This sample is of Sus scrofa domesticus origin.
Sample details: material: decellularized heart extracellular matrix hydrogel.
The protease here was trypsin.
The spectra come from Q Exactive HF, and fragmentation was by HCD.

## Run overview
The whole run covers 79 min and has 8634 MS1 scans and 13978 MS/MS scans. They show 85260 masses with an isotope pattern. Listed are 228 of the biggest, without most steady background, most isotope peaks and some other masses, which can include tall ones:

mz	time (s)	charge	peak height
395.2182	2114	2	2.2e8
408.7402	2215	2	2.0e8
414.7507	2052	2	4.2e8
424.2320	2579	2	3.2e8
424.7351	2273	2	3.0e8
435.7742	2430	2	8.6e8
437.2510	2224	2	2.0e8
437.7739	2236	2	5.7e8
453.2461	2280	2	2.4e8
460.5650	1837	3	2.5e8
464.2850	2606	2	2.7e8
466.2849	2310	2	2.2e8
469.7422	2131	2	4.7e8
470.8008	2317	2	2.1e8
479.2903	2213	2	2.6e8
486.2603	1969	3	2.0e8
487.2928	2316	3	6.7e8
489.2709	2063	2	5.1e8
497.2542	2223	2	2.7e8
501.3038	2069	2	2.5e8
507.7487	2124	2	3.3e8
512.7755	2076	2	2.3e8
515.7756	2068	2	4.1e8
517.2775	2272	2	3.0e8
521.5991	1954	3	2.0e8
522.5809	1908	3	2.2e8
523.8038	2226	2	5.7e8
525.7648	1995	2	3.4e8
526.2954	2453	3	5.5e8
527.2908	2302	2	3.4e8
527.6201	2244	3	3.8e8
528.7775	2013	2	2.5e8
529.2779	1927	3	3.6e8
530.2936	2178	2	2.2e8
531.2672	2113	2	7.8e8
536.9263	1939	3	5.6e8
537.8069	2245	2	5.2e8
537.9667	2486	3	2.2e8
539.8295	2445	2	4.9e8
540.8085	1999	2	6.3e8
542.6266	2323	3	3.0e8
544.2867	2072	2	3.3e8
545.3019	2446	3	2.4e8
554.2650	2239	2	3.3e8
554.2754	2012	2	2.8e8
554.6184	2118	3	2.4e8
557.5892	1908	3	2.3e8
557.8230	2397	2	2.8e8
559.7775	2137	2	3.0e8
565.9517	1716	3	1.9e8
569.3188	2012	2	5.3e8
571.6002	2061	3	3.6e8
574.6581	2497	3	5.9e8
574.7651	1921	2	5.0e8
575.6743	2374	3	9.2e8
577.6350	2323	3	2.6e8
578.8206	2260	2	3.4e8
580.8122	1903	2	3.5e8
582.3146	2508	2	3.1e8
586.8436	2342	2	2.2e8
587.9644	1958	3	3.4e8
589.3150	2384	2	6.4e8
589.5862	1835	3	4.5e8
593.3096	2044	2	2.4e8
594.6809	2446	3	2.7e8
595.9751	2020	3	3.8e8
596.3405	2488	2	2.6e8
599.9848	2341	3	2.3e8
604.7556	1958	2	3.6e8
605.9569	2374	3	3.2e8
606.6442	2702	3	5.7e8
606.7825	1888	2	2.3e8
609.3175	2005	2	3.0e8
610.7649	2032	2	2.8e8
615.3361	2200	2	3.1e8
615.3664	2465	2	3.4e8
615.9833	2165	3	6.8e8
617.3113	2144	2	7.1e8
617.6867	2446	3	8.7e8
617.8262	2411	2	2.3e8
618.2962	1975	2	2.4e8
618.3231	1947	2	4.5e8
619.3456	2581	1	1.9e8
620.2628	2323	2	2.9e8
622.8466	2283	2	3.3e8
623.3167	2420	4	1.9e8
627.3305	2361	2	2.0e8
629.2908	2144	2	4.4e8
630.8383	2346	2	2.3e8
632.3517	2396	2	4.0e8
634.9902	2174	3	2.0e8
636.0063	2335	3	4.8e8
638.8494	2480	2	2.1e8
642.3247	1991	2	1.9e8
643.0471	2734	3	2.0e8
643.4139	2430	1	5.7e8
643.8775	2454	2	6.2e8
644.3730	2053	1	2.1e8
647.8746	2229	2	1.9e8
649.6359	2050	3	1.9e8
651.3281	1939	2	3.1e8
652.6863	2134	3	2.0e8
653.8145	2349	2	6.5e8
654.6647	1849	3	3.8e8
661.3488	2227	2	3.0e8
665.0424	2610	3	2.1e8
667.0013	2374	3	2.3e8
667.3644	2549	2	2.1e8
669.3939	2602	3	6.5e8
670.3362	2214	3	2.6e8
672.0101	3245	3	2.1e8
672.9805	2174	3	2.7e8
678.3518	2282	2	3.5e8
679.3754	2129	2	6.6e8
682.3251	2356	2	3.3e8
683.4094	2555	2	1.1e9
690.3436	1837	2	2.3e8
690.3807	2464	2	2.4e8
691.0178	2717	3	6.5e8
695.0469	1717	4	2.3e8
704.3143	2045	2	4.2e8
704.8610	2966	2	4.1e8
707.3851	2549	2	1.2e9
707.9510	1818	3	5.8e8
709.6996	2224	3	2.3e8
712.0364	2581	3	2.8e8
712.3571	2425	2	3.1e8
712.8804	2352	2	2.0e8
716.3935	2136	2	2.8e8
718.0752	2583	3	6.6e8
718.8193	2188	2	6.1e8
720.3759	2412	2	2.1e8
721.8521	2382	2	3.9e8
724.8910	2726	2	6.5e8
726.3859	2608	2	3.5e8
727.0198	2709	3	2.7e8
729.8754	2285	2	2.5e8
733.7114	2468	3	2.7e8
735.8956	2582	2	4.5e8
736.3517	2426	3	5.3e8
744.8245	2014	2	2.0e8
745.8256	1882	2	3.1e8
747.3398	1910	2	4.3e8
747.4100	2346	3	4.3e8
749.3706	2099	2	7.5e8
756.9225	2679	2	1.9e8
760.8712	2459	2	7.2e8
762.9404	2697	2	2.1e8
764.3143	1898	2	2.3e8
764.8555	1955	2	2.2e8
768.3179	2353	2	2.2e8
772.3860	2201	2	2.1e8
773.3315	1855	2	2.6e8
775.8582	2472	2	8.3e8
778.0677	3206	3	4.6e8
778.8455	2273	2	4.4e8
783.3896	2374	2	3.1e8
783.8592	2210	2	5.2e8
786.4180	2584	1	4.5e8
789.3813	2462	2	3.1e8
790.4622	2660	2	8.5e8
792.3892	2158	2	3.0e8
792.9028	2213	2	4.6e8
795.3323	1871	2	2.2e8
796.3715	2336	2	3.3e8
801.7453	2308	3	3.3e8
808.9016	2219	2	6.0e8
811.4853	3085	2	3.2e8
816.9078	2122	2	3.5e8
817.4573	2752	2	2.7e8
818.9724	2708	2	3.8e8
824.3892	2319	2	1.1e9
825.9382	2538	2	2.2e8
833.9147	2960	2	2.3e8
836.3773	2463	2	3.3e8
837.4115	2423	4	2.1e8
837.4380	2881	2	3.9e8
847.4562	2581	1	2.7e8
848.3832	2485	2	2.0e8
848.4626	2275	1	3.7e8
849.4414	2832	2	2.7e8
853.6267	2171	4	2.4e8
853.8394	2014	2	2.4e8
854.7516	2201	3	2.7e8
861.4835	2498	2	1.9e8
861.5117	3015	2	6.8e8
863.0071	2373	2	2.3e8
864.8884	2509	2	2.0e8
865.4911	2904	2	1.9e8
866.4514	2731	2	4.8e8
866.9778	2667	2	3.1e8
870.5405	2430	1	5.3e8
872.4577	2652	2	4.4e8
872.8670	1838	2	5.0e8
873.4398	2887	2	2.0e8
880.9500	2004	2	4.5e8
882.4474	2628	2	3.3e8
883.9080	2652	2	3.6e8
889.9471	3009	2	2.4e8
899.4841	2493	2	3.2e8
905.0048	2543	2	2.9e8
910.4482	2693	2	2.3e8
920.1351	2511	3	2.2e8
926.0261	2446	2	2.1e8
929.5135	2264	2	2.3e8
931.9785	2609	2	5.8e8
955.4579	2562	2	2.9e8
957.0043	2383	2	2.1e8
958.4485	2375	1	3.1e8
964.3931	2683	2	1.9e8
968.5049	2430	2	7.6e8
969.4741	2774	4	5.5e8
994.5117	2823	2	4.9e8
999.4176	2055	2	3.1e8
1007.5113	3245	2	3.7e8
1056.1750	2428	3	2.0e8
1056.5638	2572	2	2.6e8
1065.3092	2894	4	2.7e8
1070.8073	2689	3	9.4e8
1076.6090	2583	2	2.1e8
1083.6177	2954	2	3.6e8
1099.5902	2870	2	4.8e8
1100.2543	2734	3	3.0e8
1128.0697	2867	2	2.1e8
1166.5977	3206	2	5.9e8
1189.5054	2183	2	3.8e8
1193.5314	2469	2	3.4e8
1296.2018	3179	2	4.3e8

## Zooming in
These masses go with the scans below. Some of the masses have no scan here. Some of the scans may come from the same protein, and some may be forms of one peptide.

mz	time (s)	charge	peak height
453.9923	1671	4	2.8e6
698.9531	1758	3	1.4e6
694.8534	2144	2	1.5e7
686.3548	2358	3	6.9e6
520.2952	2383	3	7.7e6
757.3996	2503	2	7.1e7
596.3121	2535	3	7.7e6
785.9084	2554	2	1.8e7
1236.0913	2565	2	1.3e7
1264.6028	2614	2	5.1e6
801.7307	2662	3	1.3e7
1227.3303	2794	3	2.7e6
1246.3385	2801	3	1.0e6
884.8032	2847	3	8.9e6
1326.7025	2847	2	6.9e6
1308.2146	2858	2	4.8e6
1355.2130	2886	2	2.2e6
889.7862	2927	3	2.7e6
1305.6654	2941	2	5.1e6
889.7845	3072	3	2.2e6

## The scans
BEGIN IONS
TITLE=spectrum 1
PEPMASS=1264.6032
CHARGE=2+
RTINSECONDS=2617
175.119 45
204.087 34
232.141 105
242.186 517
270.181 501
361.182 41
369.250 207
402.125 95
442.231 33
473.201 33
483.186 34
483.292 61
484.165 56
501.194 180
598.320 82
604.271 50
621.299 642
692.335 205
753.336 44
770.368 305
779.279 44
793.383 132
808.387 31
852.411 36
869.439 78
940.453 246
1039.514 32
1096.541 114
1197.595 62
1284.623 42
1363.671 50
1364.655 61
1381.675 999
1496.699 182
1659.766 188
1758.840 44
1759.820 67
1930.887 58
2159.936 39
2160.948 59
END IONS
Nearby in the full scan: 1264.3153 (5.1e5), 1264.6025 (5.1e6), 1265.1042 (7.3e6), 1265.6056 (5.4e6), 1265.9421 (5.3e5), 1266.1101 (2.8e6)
Sequences that fit:
#1 [Carbamidomethyl]-VLVNDGDVYDPSTGVFTAPYEGR | 0.70
#2 other | 0.30
From: EMILIN-2 (EMILIN2, A0A8D0YT50), if the peptide is right
Interpreted peaks:
- y1, 175.119
- y2, 232.141
- a2, 242.186
- b2, 270.181
- y3, 361.182
- b3, 369.250
- internal NDGD, 402.125
- internal LVND, 442.231
- b4, 483.292
- b5, 598.320
- y5-NH3, 604.271
- y5, 621.299
- y6, 692.335
- b7-NH3, 753.336
- b7, 770.368
- y7, 793.383
- b8-NH3, 852.411
- b8, 869.439
- y8, 940.453
- y9, 1039.514
- y10, 1096.541
- y11, 1197.595
- y12, 1284.623
- y13-H2O, 1363.671
- y13-NH3, 1364.655
- y13, 1381.675
- y14, 1496.699
- y15, 1659.766
- y16, 1758.840
- y18, 1930.887
- y20, 2159.936
- y20 13C, 2160.948

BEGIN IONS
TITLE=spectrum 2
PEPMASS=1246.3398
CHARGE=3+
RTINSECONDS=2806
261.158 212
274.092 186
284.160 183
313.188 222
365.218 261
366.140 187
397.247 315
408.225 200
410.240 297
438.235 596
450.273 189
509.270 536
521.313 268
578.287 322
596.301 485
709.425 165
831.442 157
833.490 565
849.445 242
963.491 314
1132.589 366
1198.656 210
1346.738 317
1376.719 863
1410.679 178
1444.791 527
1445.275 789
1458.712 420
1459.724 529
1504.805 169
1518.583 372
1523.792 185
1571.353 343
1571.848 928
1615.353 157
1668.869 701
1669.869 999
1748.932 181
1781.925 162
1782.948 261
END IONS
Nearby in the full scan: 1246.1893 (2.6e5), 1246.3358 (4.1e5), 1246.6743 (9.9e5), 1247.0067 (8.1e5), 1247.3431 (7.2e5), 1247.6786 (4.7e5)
Sequences that fit:
#1 [Carbamidomethyl]-SPPVASPGVPVPSLVSFSAGLTQKPFPSDGGVVLFNK | 0.40
#2 other | 0.60
From: EMILIN-2 (EMILIN2, A0A8D0YT50), if the peptide is right
Interpreted peaks:
- y2, 261.158
- internal VPS, 284.160
- internal GGVV, 313.188
- internal PPVA, 365.218
- internal VPSL, 397.247
- y3, 408.225
- a4, 410.240
- b4, 438.235
- internal PGVPV, 450.273
- b5, 509.270
- y4, 521.313
- b6-H2O, 578.287
- b6, 596.301
- b9-H2O, 831.442
- y8, 833.490
- b9, 849.445
- y11, 1132.589
- y26++, 1346.738
- y13, 1376.719
- y28++, 1444.791
- y14, 1504.805
- y31++, 1571.353
- y31++ 13C, 1571.848

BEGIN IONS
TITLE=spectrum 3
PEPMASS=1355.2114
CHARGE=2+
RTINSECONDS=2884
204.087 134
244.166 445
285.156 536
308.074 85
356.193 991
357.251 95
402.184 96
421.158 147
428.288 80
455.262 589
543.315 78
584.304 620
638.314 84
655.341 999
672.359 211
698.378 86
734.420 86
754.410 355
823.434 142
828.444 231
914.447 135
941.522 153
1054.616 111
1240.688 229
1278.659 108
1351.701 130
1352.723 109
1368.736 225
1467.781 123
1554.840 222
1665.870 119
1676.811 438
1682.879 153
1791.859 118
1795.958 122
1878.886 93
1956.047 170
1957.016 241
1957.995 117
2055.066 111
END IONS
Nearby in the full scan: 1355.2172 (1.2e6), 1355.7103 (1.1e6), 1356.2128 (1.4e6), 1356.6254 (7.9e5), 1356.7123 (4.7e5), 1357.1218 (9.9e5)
Sequences that fit:
#1 [Carbamidomethyl]-VQAVEAVC[Carbamidomethyl]LQSVQGELLGVEDALPK | 0.75
#2 other | 0.25
From: EMILIN-2 (EMILIN2, A0A8D0YT50), if the peptide is right
Interpreted peaks:
- y2, 244.166
- b2, 285.156
- b3, 356.193
- y3, 357.251
- internal C[Carbamidomethyl]LQ, 402.184
- y4, 428.288
- b4, 455.262
- y5, 543.315
- b5, 584.304
- b6-NH3, 638.314
- b6, 655.341
- y6, 672.359
- b7, 754.410
- y8, 828.444
- b8, 914.447
- y9, 941.522
- y10, 1054.616
- y12, 1240.688
- y13-NH3, 1351.701
- y13, 1368.736
- y15, 1554.840
- y16-NH3, 1665.870
- y16, 1682.879
- y19, 2055.066

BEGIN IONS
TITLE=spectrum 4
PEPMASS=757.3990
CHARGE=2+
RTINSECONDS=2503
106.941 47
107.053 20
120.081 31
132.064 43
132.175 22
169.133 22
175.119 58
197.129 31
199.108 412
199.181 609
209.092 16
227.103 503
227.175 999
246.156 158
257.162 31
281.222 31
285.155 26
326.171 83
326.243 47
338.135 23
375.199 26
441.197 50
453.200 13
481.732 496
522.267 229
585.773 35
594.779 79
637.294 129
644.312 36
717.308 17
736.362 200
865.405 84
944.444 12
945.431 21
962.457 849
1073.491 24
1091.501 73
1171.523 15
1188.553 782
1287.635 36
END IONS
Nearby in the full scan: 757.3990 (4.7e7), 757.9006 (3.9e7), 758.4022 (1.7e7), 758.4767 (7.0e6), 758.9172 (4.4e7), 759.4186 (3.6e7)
Sequences that fit:
#1 LLVPEPEVDFEAR | 0.99
From: EMILIN-2 (EMILIN2, A0A8D0YT50)
Interpreted peaks:
- F immonium, 120.081
- internal VP-CO, 169.133
- y1, 175.119
- internal VP, 197.129
- internal PE-CO, 199.108
- a2, 199.181
- internal PE-H2O, 209.092
- internal PE, 227.103
- b2, 227.175
- y2, 246.156
- internal VPE, 326.171
- b3, 326.243
- y3, 375.199
- internal PEVD, 441.197
- internal PEPE, 453.200
- y8++, 481.732
- y4, 522.267
- y10-H2O++, 585.773
- y10++, 594.779
- y5, 637.294
- y11++, 644.312
- internal PEVDFE, 717.308
- y6, 736.362
- y7, 865.405
- y8-H2O, 944.444
- y8-NH3, 945.431
- y8, 962.457
- y9-H2O, 1073.491
- y9, 1091.501
- y10-NH3, 1171.523
- y10, 1188.553

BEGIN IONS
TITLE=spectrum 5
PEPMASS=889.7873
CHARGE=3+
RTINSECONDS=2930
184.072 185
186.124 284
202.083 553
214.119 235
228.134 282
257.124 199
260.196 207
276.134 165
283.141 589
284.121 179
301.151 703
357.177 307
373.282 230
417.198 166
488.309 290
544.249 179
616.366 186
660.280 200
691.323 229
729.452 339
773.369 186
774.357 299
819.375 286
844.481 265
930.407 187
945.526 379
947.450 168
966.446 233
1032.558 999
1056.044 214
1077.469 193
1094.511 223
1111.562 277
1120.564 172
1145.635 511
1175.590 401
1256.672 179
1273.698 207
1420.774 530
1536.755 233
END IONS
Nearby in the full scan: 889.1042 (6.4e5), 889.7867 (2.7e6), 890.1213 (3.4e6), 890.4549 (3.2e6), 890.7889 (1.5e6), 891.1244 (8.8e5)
Sequences that fit:
#1 NSVQQFYSH[Carbamidomethyl]VFQISTDLQDLIK | 0.70
#2 other | 0.30
From: EMILIN-2 (EMILIN2, A0A8D0YT50), if the peptide is right
Interpreted peaks:
- b2-H2O, 184.072
- b2, 202.083
- internal VQ, 228.134
- internal QQ, 257.124
- y2, 260.196
- internal QF, 276.134
- b3-H2O, 283.141
- b3-NH3, 284.121
- b3, 301.151
- internal DLQ, 357.177
- y3, 373.282
- internal ISTD, 417.198
- y4, 488.309
- internal YSH[Carbamidomethyl]V, 544.249
- y5, 616.366
- y6, 729.452
- y7, 844.481
- y8, 945.526
- y9, 1032.558
- y17++, 1056.044
- y18-NH3++, 1111.562
- y10, 1145.635
- y19-NH3++, 1175.590
- y11-NH3, 1256.672
- y11, 1273.698
- y12, 1420.774

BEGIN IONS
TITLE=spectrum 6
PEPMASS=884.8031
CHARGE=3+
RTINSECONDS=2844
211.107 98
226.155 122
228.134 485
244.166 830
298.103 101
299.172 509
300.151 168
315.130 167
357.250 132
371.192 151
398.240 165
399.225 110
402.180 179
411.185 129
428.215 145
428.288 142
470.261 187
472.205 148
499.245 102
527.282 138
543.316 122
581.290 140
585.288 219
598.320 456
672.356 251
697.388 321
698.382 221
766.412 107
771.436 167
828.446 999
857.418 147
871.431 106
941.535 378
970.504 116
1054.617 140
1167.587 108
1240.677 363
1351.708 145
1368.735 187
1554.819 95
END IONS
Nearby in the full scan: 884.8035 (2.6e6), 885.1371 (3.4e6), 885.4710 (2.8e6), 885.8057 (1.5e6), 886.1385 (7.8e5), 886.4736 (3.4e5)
Sequences that fit:
#1 VQAVEAVC[Carbamidomethyl]LQSVQGELLGVEDALPK | 0.99
From: EMILIN-2 (EMILIN2, A0A8D0YT50)
Interpreted peaks:
- b2-NH3, 211.107
- y2-H2O, 226.155
- b2, 228.134
- y2, 244.166
- b3, 299.172
- internal QGE, 315.130
- y3, 357.250
- internal AVEA, 371.192
- b4, 398.240
- internal VEAV, 399.225
- internal C[Carbamidomethyl]LQ, 402.180
- internal QAVE, 428.215
- y4, 428.288
- b5, 527.282
- y5, 543.316
- b6-NH3, 581.290
- b6, 598.320
- y6, 672.356
- b7, 697.388
- y8, 828.446
- b8, 857.418
- y9, 941.535
- b9, 970.504
- y10, 1054.617
- b11-H2O, 1167.587
- y12, 1240.677
- y13-NH3, 1351.708
- y13, 1368.735

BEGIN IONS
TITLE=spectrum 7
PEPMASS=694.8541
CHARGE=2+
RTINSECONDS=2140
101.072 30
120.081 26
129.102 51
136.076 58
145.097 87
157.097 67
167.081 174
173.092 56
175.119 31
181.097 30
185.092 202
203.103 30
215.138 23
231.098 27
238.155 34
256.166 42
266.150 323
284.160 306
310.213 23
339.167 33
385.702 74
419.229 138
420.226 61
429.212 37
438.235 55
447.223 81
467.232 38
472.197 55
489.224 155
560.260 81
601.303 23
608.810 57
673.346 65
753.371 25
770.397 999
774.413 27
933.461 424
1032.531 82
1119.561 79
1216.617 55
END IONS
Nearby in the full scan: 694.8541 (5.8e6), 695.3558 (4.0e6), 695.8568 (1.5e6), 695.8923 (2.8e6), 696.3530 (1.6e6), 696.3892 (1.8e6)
Sequences that fit:
#1 TAPSVYPLAPC[Carbamidomethyl]GR | 0.99
From: IgG heavy chain (IGHG, L8B0V9)
Interpreted peaks:
- Y immonium, 136.076
- a2, 145.097
- internal PS-CO, 157.097
- internal PS-H2O, 167.081
- b2, 173.092
- y1, 175.119
- internal PS, 185.092
- internal PSV-H2O, 266.150
- internal PSV, 284.160
- b4-H2O, 339.167
- y7++, 385.702
- b5-H2O, 438.235
- internal PSVY, 447.223
- y8++, 467.232
- y4-NH3, 472.197
- y4, 489.224
- y5, 560.260
- b6-H2O, 601.303
- y11++, 608.810
- y6, 673.346
- y7-NH3, 753.371
- y7, 770.397
- y8, 933.461
- y9, 1032.531
- y10, 1119.561
- y11, 1216.617

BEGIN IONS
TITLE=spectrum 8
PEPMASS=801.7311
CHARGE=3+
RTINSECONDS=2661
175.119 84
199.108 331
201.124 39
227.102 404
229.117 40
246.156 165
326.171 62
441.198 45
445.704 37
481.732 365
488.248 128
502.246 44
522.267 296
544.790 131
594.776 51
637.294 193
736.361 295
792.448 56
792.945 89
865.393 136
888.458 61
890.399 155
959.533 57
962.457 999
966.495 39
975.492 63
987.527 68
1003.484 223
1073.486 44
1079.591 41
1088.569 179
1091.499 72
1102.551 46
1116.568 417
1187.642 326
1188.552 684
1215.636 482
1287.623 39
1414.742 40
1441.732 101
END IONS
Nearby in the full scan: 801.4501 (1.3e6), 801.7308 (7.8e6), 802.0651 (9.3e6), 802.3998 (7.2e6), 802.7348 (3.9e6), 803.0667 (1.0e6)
Relative to scan 4, the neutral mass is about 889.39 Da heavier. Shared peaks include scan 4's y4, y5, y6, y8, y8++, y9, y10 and y10++. Shifted by that mass: that scan's b2 to 1116.568 (b9 here), b3 to 1215.636 (b10 here).
Sequences that fit:
#1 LDNEFDRLLVPEPEVDFEAR | 0.99
From: EMILIN-2 (EMILIN2, A0A8D0YT50)
Interpreted peaks:
- y1, 175.119
- internal PE-CO, 199.108
- a2, 201.124
- internal PE, 227.102
- b2, 229.117
- y2, 246.156
- internal VPE, 326.171
- internal PEVD, 441.198
- b7++, 445.704
- y8++, 481.732
- b8++, 502.246
- y4, 522.267
- y10++, 594.776
- y5, 637.294
- y6, 736.361
- b7, 890.399
- y8, 962.457
- y16++, 966.495
- a8, 975.492
- b8, 1003.484
- y9-H2O, 1073.486
- a9, 1088.569
- y9, 1091.499
- b9, 1116.568
- a10, 1187.642
- y10, 1188.552
- b10, 1215.636
- y11, 1287.623
- b12, 1441.732

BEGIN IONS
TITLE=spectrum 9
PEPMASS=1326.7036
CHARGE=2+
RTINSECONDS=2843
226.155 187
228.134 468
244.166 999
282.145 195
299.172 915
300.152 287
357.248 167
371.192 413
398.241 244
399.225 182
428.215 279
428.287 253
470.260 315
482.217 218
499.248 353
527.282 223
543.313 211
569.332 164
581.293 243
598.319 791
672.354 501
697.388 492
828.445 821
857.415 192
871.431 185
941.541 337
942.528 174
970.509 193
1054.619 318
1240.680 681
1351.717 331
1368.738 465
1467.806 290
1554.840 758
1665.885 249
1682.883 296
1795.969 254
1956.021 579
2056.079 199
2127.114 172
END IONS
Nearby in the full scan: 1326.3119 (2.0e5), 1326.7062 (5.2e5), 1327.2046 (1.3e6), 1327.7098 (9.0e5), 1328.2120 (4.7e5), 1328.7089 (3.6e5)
Same neutral mass as scan 6, at another charge and at about the same time. Shared peaks include scan 6's y3, y4, y5, y6, y8, y10, y12 and y13.
Sequences that fit:
#1 VQAVEAVC[Carbamidomethyl]LQSVQGELLGVEDALPK | 0.99
From: EMILIN-2 (EMILIN2, A0A8D0YT50)
Interpreted peaks:
- y2-H2O, 226.155
- b2, 228.134
- y2, 244.166
- b3-NH3, 282.145
- b3, 299.172
- y3, 357.248
- internal AVEA, 371.192
- b4, 398.241
- internal VEAV, 399.225
- internal QAVE, 428.215
- y4, 428.287
- b5, 527.282
- y5, 543.313
- b6-NH3, 581.293
- b6, 598.319
- y6, 672.354
- b7, 697.388
- y8, 828.445
- b8, 857.415
- b9, 970.509
- y10, 1054.619
- y12, 1240.680
- y13-NH3, 1351.717
- y13, 1368.738
- y14, 1467.806
- y15, 1554.840
- y16, 1682.883
- y17, 1795.969
- y18, 1956.021

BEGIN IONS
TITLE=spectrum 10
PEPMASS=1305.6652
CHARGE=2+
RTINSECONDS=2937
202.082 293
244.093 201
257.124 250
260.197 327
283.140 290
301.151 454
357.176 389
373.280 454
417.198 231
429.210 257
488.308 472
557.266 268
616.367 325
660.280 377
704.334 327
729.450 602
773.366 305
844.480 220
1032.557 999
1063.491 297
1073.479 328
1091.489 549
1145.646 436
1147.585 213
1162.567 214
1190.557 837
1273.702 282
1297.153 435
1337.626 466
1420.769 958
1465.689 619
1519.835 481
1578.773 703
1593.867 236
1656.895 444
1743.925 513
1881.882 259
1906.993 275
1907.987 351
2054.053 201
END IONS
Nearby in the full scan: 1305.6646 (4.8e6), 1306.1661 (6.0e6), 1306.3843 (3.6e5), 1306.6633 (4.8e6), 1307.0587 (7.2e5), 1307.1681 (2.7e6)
Sequences that fit:
#1 NSVQQFYSHVFQISTDLQDLIK | 0.99
From: EMILIN-2 (EMILIN2, A0A8D0YT50)
Interpreted peaks:
- b2, 202.082
- internal QD, 244.093
- internal QQ, 257.124
- y2, 260.197
- b3-H2O, 283.140
- b3, 301.151
- internal DLQ, 357.176
- y3, 373.280
- internal ISTD, 417.198
- b4, 429.210
- y4, 488.308
- b5, 557.266
- y5, 616.367
- b6, 704.334
- y6, 729.450
- y7, 844.480
- y9, 1032.557
- a9, 1063.491
- b9-H2O, 1073.479
- b9, 1091.489
- y10, 1145.646
- a10, 1162.567
- b10, 1190.557
- y11, 1273.702
- precursor-NH3++, 1297.153
- b11, 1337.626
- y12, 1420.769
- b12, 1465.689
- y13, 1519.835
- b13, 1578.773
- y14, 1656.895
- y15, 1743.925
- b16, 1881.882
- y16, 1906.993
- y16 13C, 1907.987
- y17, 2054.053

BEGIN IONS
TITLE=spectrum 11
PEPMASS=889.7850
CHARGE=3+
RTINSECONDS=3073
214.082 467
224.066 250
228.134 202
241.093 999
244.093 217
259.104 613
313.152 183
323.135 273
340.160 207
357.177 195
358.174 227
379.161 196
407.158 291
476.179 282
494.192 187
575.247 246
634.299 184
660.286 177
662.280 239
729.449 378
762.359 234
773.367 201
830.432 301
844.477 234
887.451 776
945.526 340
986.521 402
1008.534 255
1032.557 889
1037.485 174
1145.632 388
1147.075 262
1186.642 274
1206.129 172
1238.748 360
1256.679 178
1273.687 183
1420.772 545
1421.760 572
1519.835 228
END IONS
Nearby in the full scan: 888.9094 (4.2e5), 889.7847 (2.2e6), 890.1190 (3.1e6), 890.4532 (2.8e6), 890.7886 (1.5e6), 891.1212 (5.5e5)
Sequences that fit:
#1 [Carbamidomethyl]-NSVQQFYSHVFQISTDLQDLIK | 0.40
#2 other | 0.60
From: EMILIN-2 (EMILIN2, A0A8D0YT50), if the peptide is right
Interpreted peaks:
- internal VQ, 228.134
- b2-H2O, 241.093
- internal QD, 244.093
- b2, 259.104
- b3-H2O, 340.160
- internal DLQ, 357.177
- b3, 358.174
- y6, 729.449
- y7, 844.477
- y8, 945.526
- y9, 1032.557
- y10, 1145.632
- y19-NH3++, 1147.075
- y11-NH3, 1256.679
- y12, 1420.772
- y13, 1519.835

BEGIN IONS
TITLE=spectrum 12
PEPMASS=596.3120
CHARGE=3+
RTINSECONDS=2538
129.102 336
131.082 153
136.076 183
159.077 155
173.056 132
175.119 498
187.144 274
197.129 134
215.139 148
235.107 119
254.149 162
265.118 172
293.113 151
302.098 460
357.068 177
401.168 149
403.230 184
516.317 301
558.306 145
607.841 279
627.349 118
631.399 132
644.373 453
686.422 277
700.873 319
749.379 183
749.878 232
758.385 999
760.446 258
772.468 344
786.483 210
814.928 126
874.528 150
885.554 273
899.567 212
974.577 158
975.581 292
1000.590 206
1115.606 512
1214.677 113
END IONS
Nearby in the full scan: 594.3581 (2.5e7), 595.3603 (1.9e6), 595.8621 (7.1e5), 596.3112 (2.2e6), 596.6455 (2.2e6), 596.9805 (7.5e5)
Sequences that fit:
#1 GTIN[Deamidated]GEVDDLKQLLDR | 0.99
From: EMILIN-2 (EMILIN2, A0A8D0YT50)
Interpreted peaks:
- a2, 131.082
- b2, 159.077
- internal N[Deamidated]G, 173.056
- y1, 175.119
- internal TI-CO, 187.144
- internal TI-H2O, 197.129
- internal TI, 215.139
- b3-H2O, 254.149
- internal N[Deamidated]GE, 302.098
- internal N[Deamidated]GEV, 401.168
- y3, 403.230
- y4, 516.317
- y9++, 558.306
- y10++, 607.841
- y5-NH3, 627.349
- y5, 644.373
- y12++, 700.873
- y13-NH3++, 749.878
- y13++, 758.385
- y6, 772.468
- y14++, 814.928
- y7, 885.554
- y9, 1115.606
- y10, 1214.677

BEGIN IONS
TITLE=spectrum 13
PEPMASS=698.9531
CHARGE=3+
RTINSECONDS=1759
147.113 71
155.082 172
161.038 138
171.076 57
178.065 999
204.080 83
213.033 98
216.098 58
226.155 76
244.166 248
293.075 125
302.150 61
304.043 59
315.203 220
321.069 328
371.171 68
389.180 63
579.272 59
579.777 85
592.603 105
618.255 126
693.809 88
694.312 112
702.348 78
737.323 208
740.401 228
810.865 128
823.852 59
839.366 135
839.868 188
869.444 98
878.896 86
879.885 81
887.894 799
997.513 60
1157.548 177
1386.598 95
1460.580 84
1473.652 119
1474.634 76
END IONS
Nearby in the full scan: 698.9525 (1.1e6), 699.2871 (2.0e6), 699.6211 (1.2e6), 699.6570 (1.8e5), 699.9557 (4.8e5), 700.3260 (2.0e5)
Sequences that fit:
#1 C[Carbamidomethyl]C[Carbamidomethyl]PGFSGGDC[Carbamidomethyl]QEGPRDAPK | 0.99
From: EMILIN-2 (EMILIN2, A0A8D0YT50)
Interpreted peaks:
- y1, 147.113
- internal PG, 155.082
- y2-H2O, 226.155
- y2, 244.166
- a2, 293.075
- internal PGF, 302.150
- y3, 315.203
- b2, 321.069
- internal PGFS, 389.180
- y10++, 579.272
- y10++ 13C, 579.777
- y13++, 693.809
- y13++ 13C, 694.312
- y14++, 737.323
- y7, 740.401
- y15++, 810.865
- y16++, 839.366
- y16++ 13C, 839.868
- y8, 869.444
- y17-H2O++, 878.896
- y17++, 887.894
- y9, 997.513
- y10, 1157.548
- y13, 1386.598
- y14, 1473.652

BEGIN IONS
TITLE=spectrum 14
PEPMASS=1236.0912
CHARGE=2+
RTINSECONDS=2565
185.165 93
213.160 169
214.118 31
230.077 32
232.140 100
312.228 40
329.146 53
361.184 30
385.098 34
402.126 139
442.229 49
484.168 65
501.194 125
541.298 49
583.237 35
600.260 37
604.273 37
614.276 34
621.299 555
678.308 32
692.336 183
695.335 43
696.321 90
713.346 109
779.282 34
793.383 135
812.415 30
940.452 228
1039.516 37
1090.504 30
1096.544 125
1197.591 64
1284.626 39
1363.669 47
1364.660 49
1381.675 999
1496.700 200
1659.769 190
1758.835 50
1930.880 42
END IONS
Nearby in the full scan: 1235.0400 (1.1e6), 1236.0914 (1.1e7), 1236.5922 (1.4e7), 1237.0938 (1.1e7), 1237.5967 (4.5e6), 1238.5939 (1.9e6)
Sequences that fit:
#1 VLVNDGDVYDPSTGVFTAPYEGR | 0.99
From: EMILIN-2 (EMILIN2, A0A8D0YT50)
Interpreted peaks:
- a2, 185.165
- b2, 213.160
- internal VN, 214.118
- internal ND, 230.077
- y2, 232.140
- b3, 312.228
- internal VND, 329.146
- y3, 361.184
- internal NDGD, 402.126
- internal LVND, 442.229
- b5, 541.298
- y5-NH3, 604.273
- y5, 621.299
- y6, 692.336
- b7-H2O, 695.335
- b7-NH3, 696.321
- b7, 713.346
- y7, 793.383
- b8, 812.415
- y8, 940.452
- y9, 1039.516
- b10, 1090.504
- y10, 1096.544
- y11, 1197.591
- y12, 1284.626
- y13-H2O, 1363.669
- y13, 1381.675
- y14, 1496.700
- y15, 1659.769
- y16, 1758.835
- y18, 1930.880

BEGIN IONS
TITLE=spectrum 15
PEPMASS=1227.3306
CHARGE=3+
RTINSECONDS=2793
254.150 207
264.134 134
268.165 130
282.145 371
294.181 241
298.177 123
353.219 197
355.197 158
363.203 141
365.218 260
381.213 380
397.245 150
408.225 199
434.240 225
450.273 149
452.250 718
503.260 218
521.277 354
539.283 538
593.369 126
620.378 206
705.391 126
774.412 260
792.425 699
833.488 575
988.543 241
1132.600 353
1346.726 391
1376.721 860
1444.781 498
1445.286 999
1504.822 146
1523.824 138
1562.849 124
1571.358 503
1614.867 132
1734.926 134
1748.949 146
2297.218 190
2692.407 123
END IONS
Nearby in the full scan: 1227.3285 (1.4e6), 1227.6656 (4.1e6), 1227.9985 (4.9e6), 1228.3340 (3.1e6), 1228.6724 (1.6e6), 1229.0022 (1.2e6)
Sequences that fit:
#1 SPPVASPGVPVPSLVSFSAGLTQKPFPSDGGVVLFNK | 0.90
From: EMILIN-2 (EMILIN2, A0A8D0YT50)
Interpreted peaks:
- a3, 254.150
- b3-H2O, 264.134
- internal PVA, 268.165
- b3, 282.145
- internal PPV, 294.181
- internal PSL, 298.177
- a4, 353.219
- internal PVAS, 355.197
- b4-H2O, 363.203
- internal PPVA, 365.218
- b4, 381.213
- internal VPSL, 397.245
- y3, 408.225
- b5-H2O, 434.240
- internal PGVPV, 450.273
- b5, 452.250
- b6-H2O, 521.277
- b6, 539.283
- internal PVPSLV, 593.369
- y5, 620.378
- b9-H2O, 774.412
- b9, 792.425
- y8, 833.488
- b11, 988.543
- y11, 1132.600
- y26++, 1346.726
- y13, 1376.721
- y28++, 1444.781
- y28++ 13C, 1445.286
- y14, 1504.822
- y31-NH3++, 1562.849
- y31++, 1571.358
- y32++, 1614.867

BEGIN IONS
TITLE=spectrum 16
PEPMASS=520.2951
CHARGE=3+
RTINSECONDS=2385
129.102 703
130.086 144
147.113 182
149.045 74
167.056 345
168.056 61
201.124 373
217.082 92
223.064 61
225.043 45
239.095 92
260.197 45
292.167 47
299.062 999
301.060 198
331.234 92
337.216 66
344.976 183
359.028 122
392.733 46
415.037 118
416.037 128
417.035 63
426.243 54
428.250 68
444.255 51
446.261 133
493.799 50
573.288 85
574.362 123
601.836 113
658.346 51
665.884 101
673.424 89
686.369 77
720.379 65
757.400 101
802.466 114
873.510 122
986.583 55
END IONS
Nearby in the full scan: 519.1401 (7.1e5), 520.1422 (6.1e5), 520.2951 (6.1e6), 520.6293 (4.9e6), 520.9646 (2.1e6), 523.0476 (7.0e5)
Sequences that fit:
#1 DIKSELAEVKDALK | 0.99
From: EMILIN-2 (EMILIN2, A0A8D0YT50)
Interpreted peaks:
- y1-H2O, 129.102
- y1-NH3, 130.086
- y1, 147.113
- a2, 201.124
- y2, 260.197
- y3, 331.234
- y6++, 337.216
- y7-H2O++, 392.733
- y4-H2O, 428.250
- y12+++, 444.255
- y4, 446.261
- y9++, 493.799
- b5, 573.288
- y5, 574.362
- y11++, 601.836
- y12++, 665.884
- y6, 673.424
- b6, 686.369
- y7, 802.466
- y8, 873.510
- y9, 986.583

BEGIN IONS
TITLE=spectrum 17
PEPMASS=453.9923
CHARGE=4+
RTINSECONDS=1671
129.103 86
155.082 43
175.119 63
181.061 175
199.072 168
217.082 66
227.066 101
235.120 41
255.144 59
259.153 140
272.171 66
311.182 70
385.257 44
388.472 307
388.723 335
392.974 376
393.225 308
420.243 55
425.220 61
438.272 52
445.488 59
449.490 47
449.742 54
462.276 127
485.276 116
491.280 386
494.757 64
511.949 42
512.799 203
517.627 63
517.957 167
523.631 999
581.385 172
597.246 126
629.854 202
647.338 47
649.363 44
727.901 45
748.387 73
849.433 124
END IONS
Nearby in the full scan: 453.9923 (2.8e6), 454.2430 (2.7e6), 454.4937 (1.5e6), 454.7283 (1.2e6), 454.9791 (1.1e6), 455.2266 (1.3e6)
Sequences that fit:
#1 EDPGRPHTGQ[Deamidated]RPVLPR | 0.95
From: EMILIN-2 (EMILIN2, A0A8D0YT50)
Interpreted peaks:
- internal PG, 155.082
- y1, 175.119
- a2, 217.082
- b2-H2O, 227.066
- internal PH, 235.120
- y2-NH3, 255.144
- y2, 272.171
- internal PGR, 311.182
- y3, 385.257
- y14++++, 392.974
- y14++++ 13C, 393.225
- y11+++, 420.243
- precursor-H2O++++, 449.490
- precursor-H2O++++ 13C, 449.742
- y8++, 462.276
- y13+++, 491.280
- y9++, 512.799
- y14+++, 523.631
- y11++, 629.854
- y13-NH3++, 727.901

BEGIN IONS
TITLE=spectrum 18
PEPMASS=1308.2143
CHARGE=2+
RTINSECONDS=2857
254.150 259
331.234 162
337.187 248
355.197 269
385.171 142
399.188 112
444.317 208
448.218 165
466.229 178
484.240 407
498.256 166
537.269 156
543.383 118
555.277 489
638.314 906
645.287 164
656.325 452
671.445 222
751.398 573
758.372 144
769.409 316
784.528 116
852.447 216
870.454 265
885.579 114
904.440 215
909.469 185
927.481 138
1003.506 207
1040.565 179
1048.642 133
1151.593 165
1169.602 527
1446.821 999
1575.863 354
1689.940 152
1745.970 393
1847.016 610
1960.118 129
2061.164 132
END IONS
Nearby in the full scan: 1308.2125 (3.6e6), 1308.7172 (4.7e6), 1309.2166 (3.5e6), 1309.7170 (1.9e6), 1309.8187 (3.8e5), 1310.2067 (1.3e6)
Sequences that fit: no confident match

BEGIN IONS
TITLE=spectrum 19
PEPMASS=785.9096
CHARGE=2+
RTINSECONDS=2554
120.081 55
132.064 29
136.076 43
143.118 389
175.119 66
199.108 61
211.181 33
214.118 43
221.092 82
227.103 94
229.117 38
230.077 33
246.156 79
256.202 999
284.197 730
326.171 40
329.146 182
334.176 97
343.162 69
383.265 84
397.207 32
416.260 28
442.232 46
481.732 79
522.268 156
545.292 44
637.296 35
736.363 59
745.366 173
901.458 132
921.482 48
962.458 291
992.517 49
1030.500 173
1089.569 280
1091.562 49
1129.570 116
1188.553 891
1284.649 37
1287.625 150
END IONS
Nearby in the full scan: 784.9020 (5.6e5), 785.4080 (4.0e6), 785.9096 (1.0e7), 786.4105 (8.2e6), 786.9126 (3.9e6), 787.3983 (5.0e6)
Relative to scan 4, this peptide measures about 57.02 Da heavier. Recurring here: that scan's y1, y2, y4, y5, y6, y8, y8++ and y10. Moved by the same mass: scan 4's b2 to 284.197, b3 to 383.265.
Sequences that fit:
#1 [Carbamidomethyl]-LLVPEPEVDFEAR | 0.65
#2 other | 0.35
From: EMILIN-2 (EMILIN2, A0A8D0YT50), if the peptide is right
Interpreted peaks:
- F immonium, 120.081
- a1, 143.118
- y1, 175.119
- internal PE-CO, 199.108
- internal PE, 227.103
- internal EV, 229.117
- y2, 246.156
- a2, 256.202
- b2, 284.197
- internal VPE, 326.171
- b3, 383.265
- y8++, 481.732
- y4, 522.268
- y5, 637.296
- y6, 736.363
- y8, 962.458
- y10, 1188.553
- y11, 1287.625

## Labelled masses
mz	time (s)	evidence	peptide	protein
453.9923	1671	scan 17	EDPGRPHTGQ[Deamidated]RPVLPR	EMILIN2
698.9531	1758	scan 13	C[Carbamidomethyl]C[Carbamidomethyl]PGFSGGDC[Carbamidomethyl]QEGPRDAPK	EMILIN2
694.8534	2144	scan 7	TAPSVYPLAPC[Carbamidomethyl]GR	IGHG
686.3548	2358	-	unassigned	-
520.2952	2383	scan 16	DIKSELAEVKDALK	EMILIN2
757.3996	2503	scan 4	LLVPEPEVDFEAR	EMILIN2
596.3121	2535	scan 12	GTIN[Deamidated]GEVDDLKQLLDR	EMILIN2
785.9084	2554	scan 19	[Carbamidomethyl]-LLVPEPEVDFEAR (uncertain)	EMILIN2, if the peptide is right
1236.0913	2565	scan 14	VLVNDGDVYDPSTGVFTAPYEGR	EMILIN2
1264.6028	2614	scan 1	[Carbamidomethyl]-VLVNDGDVYDPSTGVFTAPYEGR (uncertain)	EMILIN2, if the peptide is right
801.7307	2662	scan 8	LDNEFDRLLVPEPEVDFEAR	EMILIN2
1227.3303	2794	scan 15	SPPVASPGVPVPSLVSFSAGLTQKPFPSDGGVVLFNK	EMILIN2
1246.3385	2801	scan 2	[Carbamidomethyl]-SPPVASPGVPVPSLVSFSAGLTQKPFPSDGGVVLFNK (only a guess)	EMILIN2, if the peptide is right
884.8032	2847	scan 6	VQAVEAVC[Carbamidomethyl]LQSVQGELLGVEDALPK	EMILIN2
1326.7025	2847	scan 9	VQAVEAVC[Carbamidomethyl]LQSVQGELLGVEDALPK	EMILIN2
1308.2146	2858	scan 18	unassigned	-
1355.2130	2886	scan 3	[Carbamidomethyl]-VQAVEAVC[Carbamidomethyl]LQSVQGELLGVEDALPK (uncertain)	EMILIN2, if the peptide is right
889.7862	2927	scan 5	NSVQQFYSH[Carbamidomethyl]VFQISTDLQDLIK (uncertain)	EMILIN2, if the peptide is right
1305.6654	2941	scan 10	NSVQQFYSHVFQISTDLQDLIK	EMILIN2
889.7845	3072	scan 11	[Carbamidomethyl]-NSVQQFYSHVFQISTDLQDLIK (only a guess)	EMILIN2, if the peptide is right

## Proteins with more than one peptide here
- Scans 4, 6, 8, 9, 10, 12, 13, 14, 15, 16 and 17: 10 peptides of EMILIN-2 (EMILIN2, A0A8D0YT50). These scans cover residues 109-127, 263-276, 432-451, 479-494, 547-571, 760-781, 828-843 and 917-976 of its 1078 residues. Scans 1, 2, 3, 5, 11 and 19 may belong here too.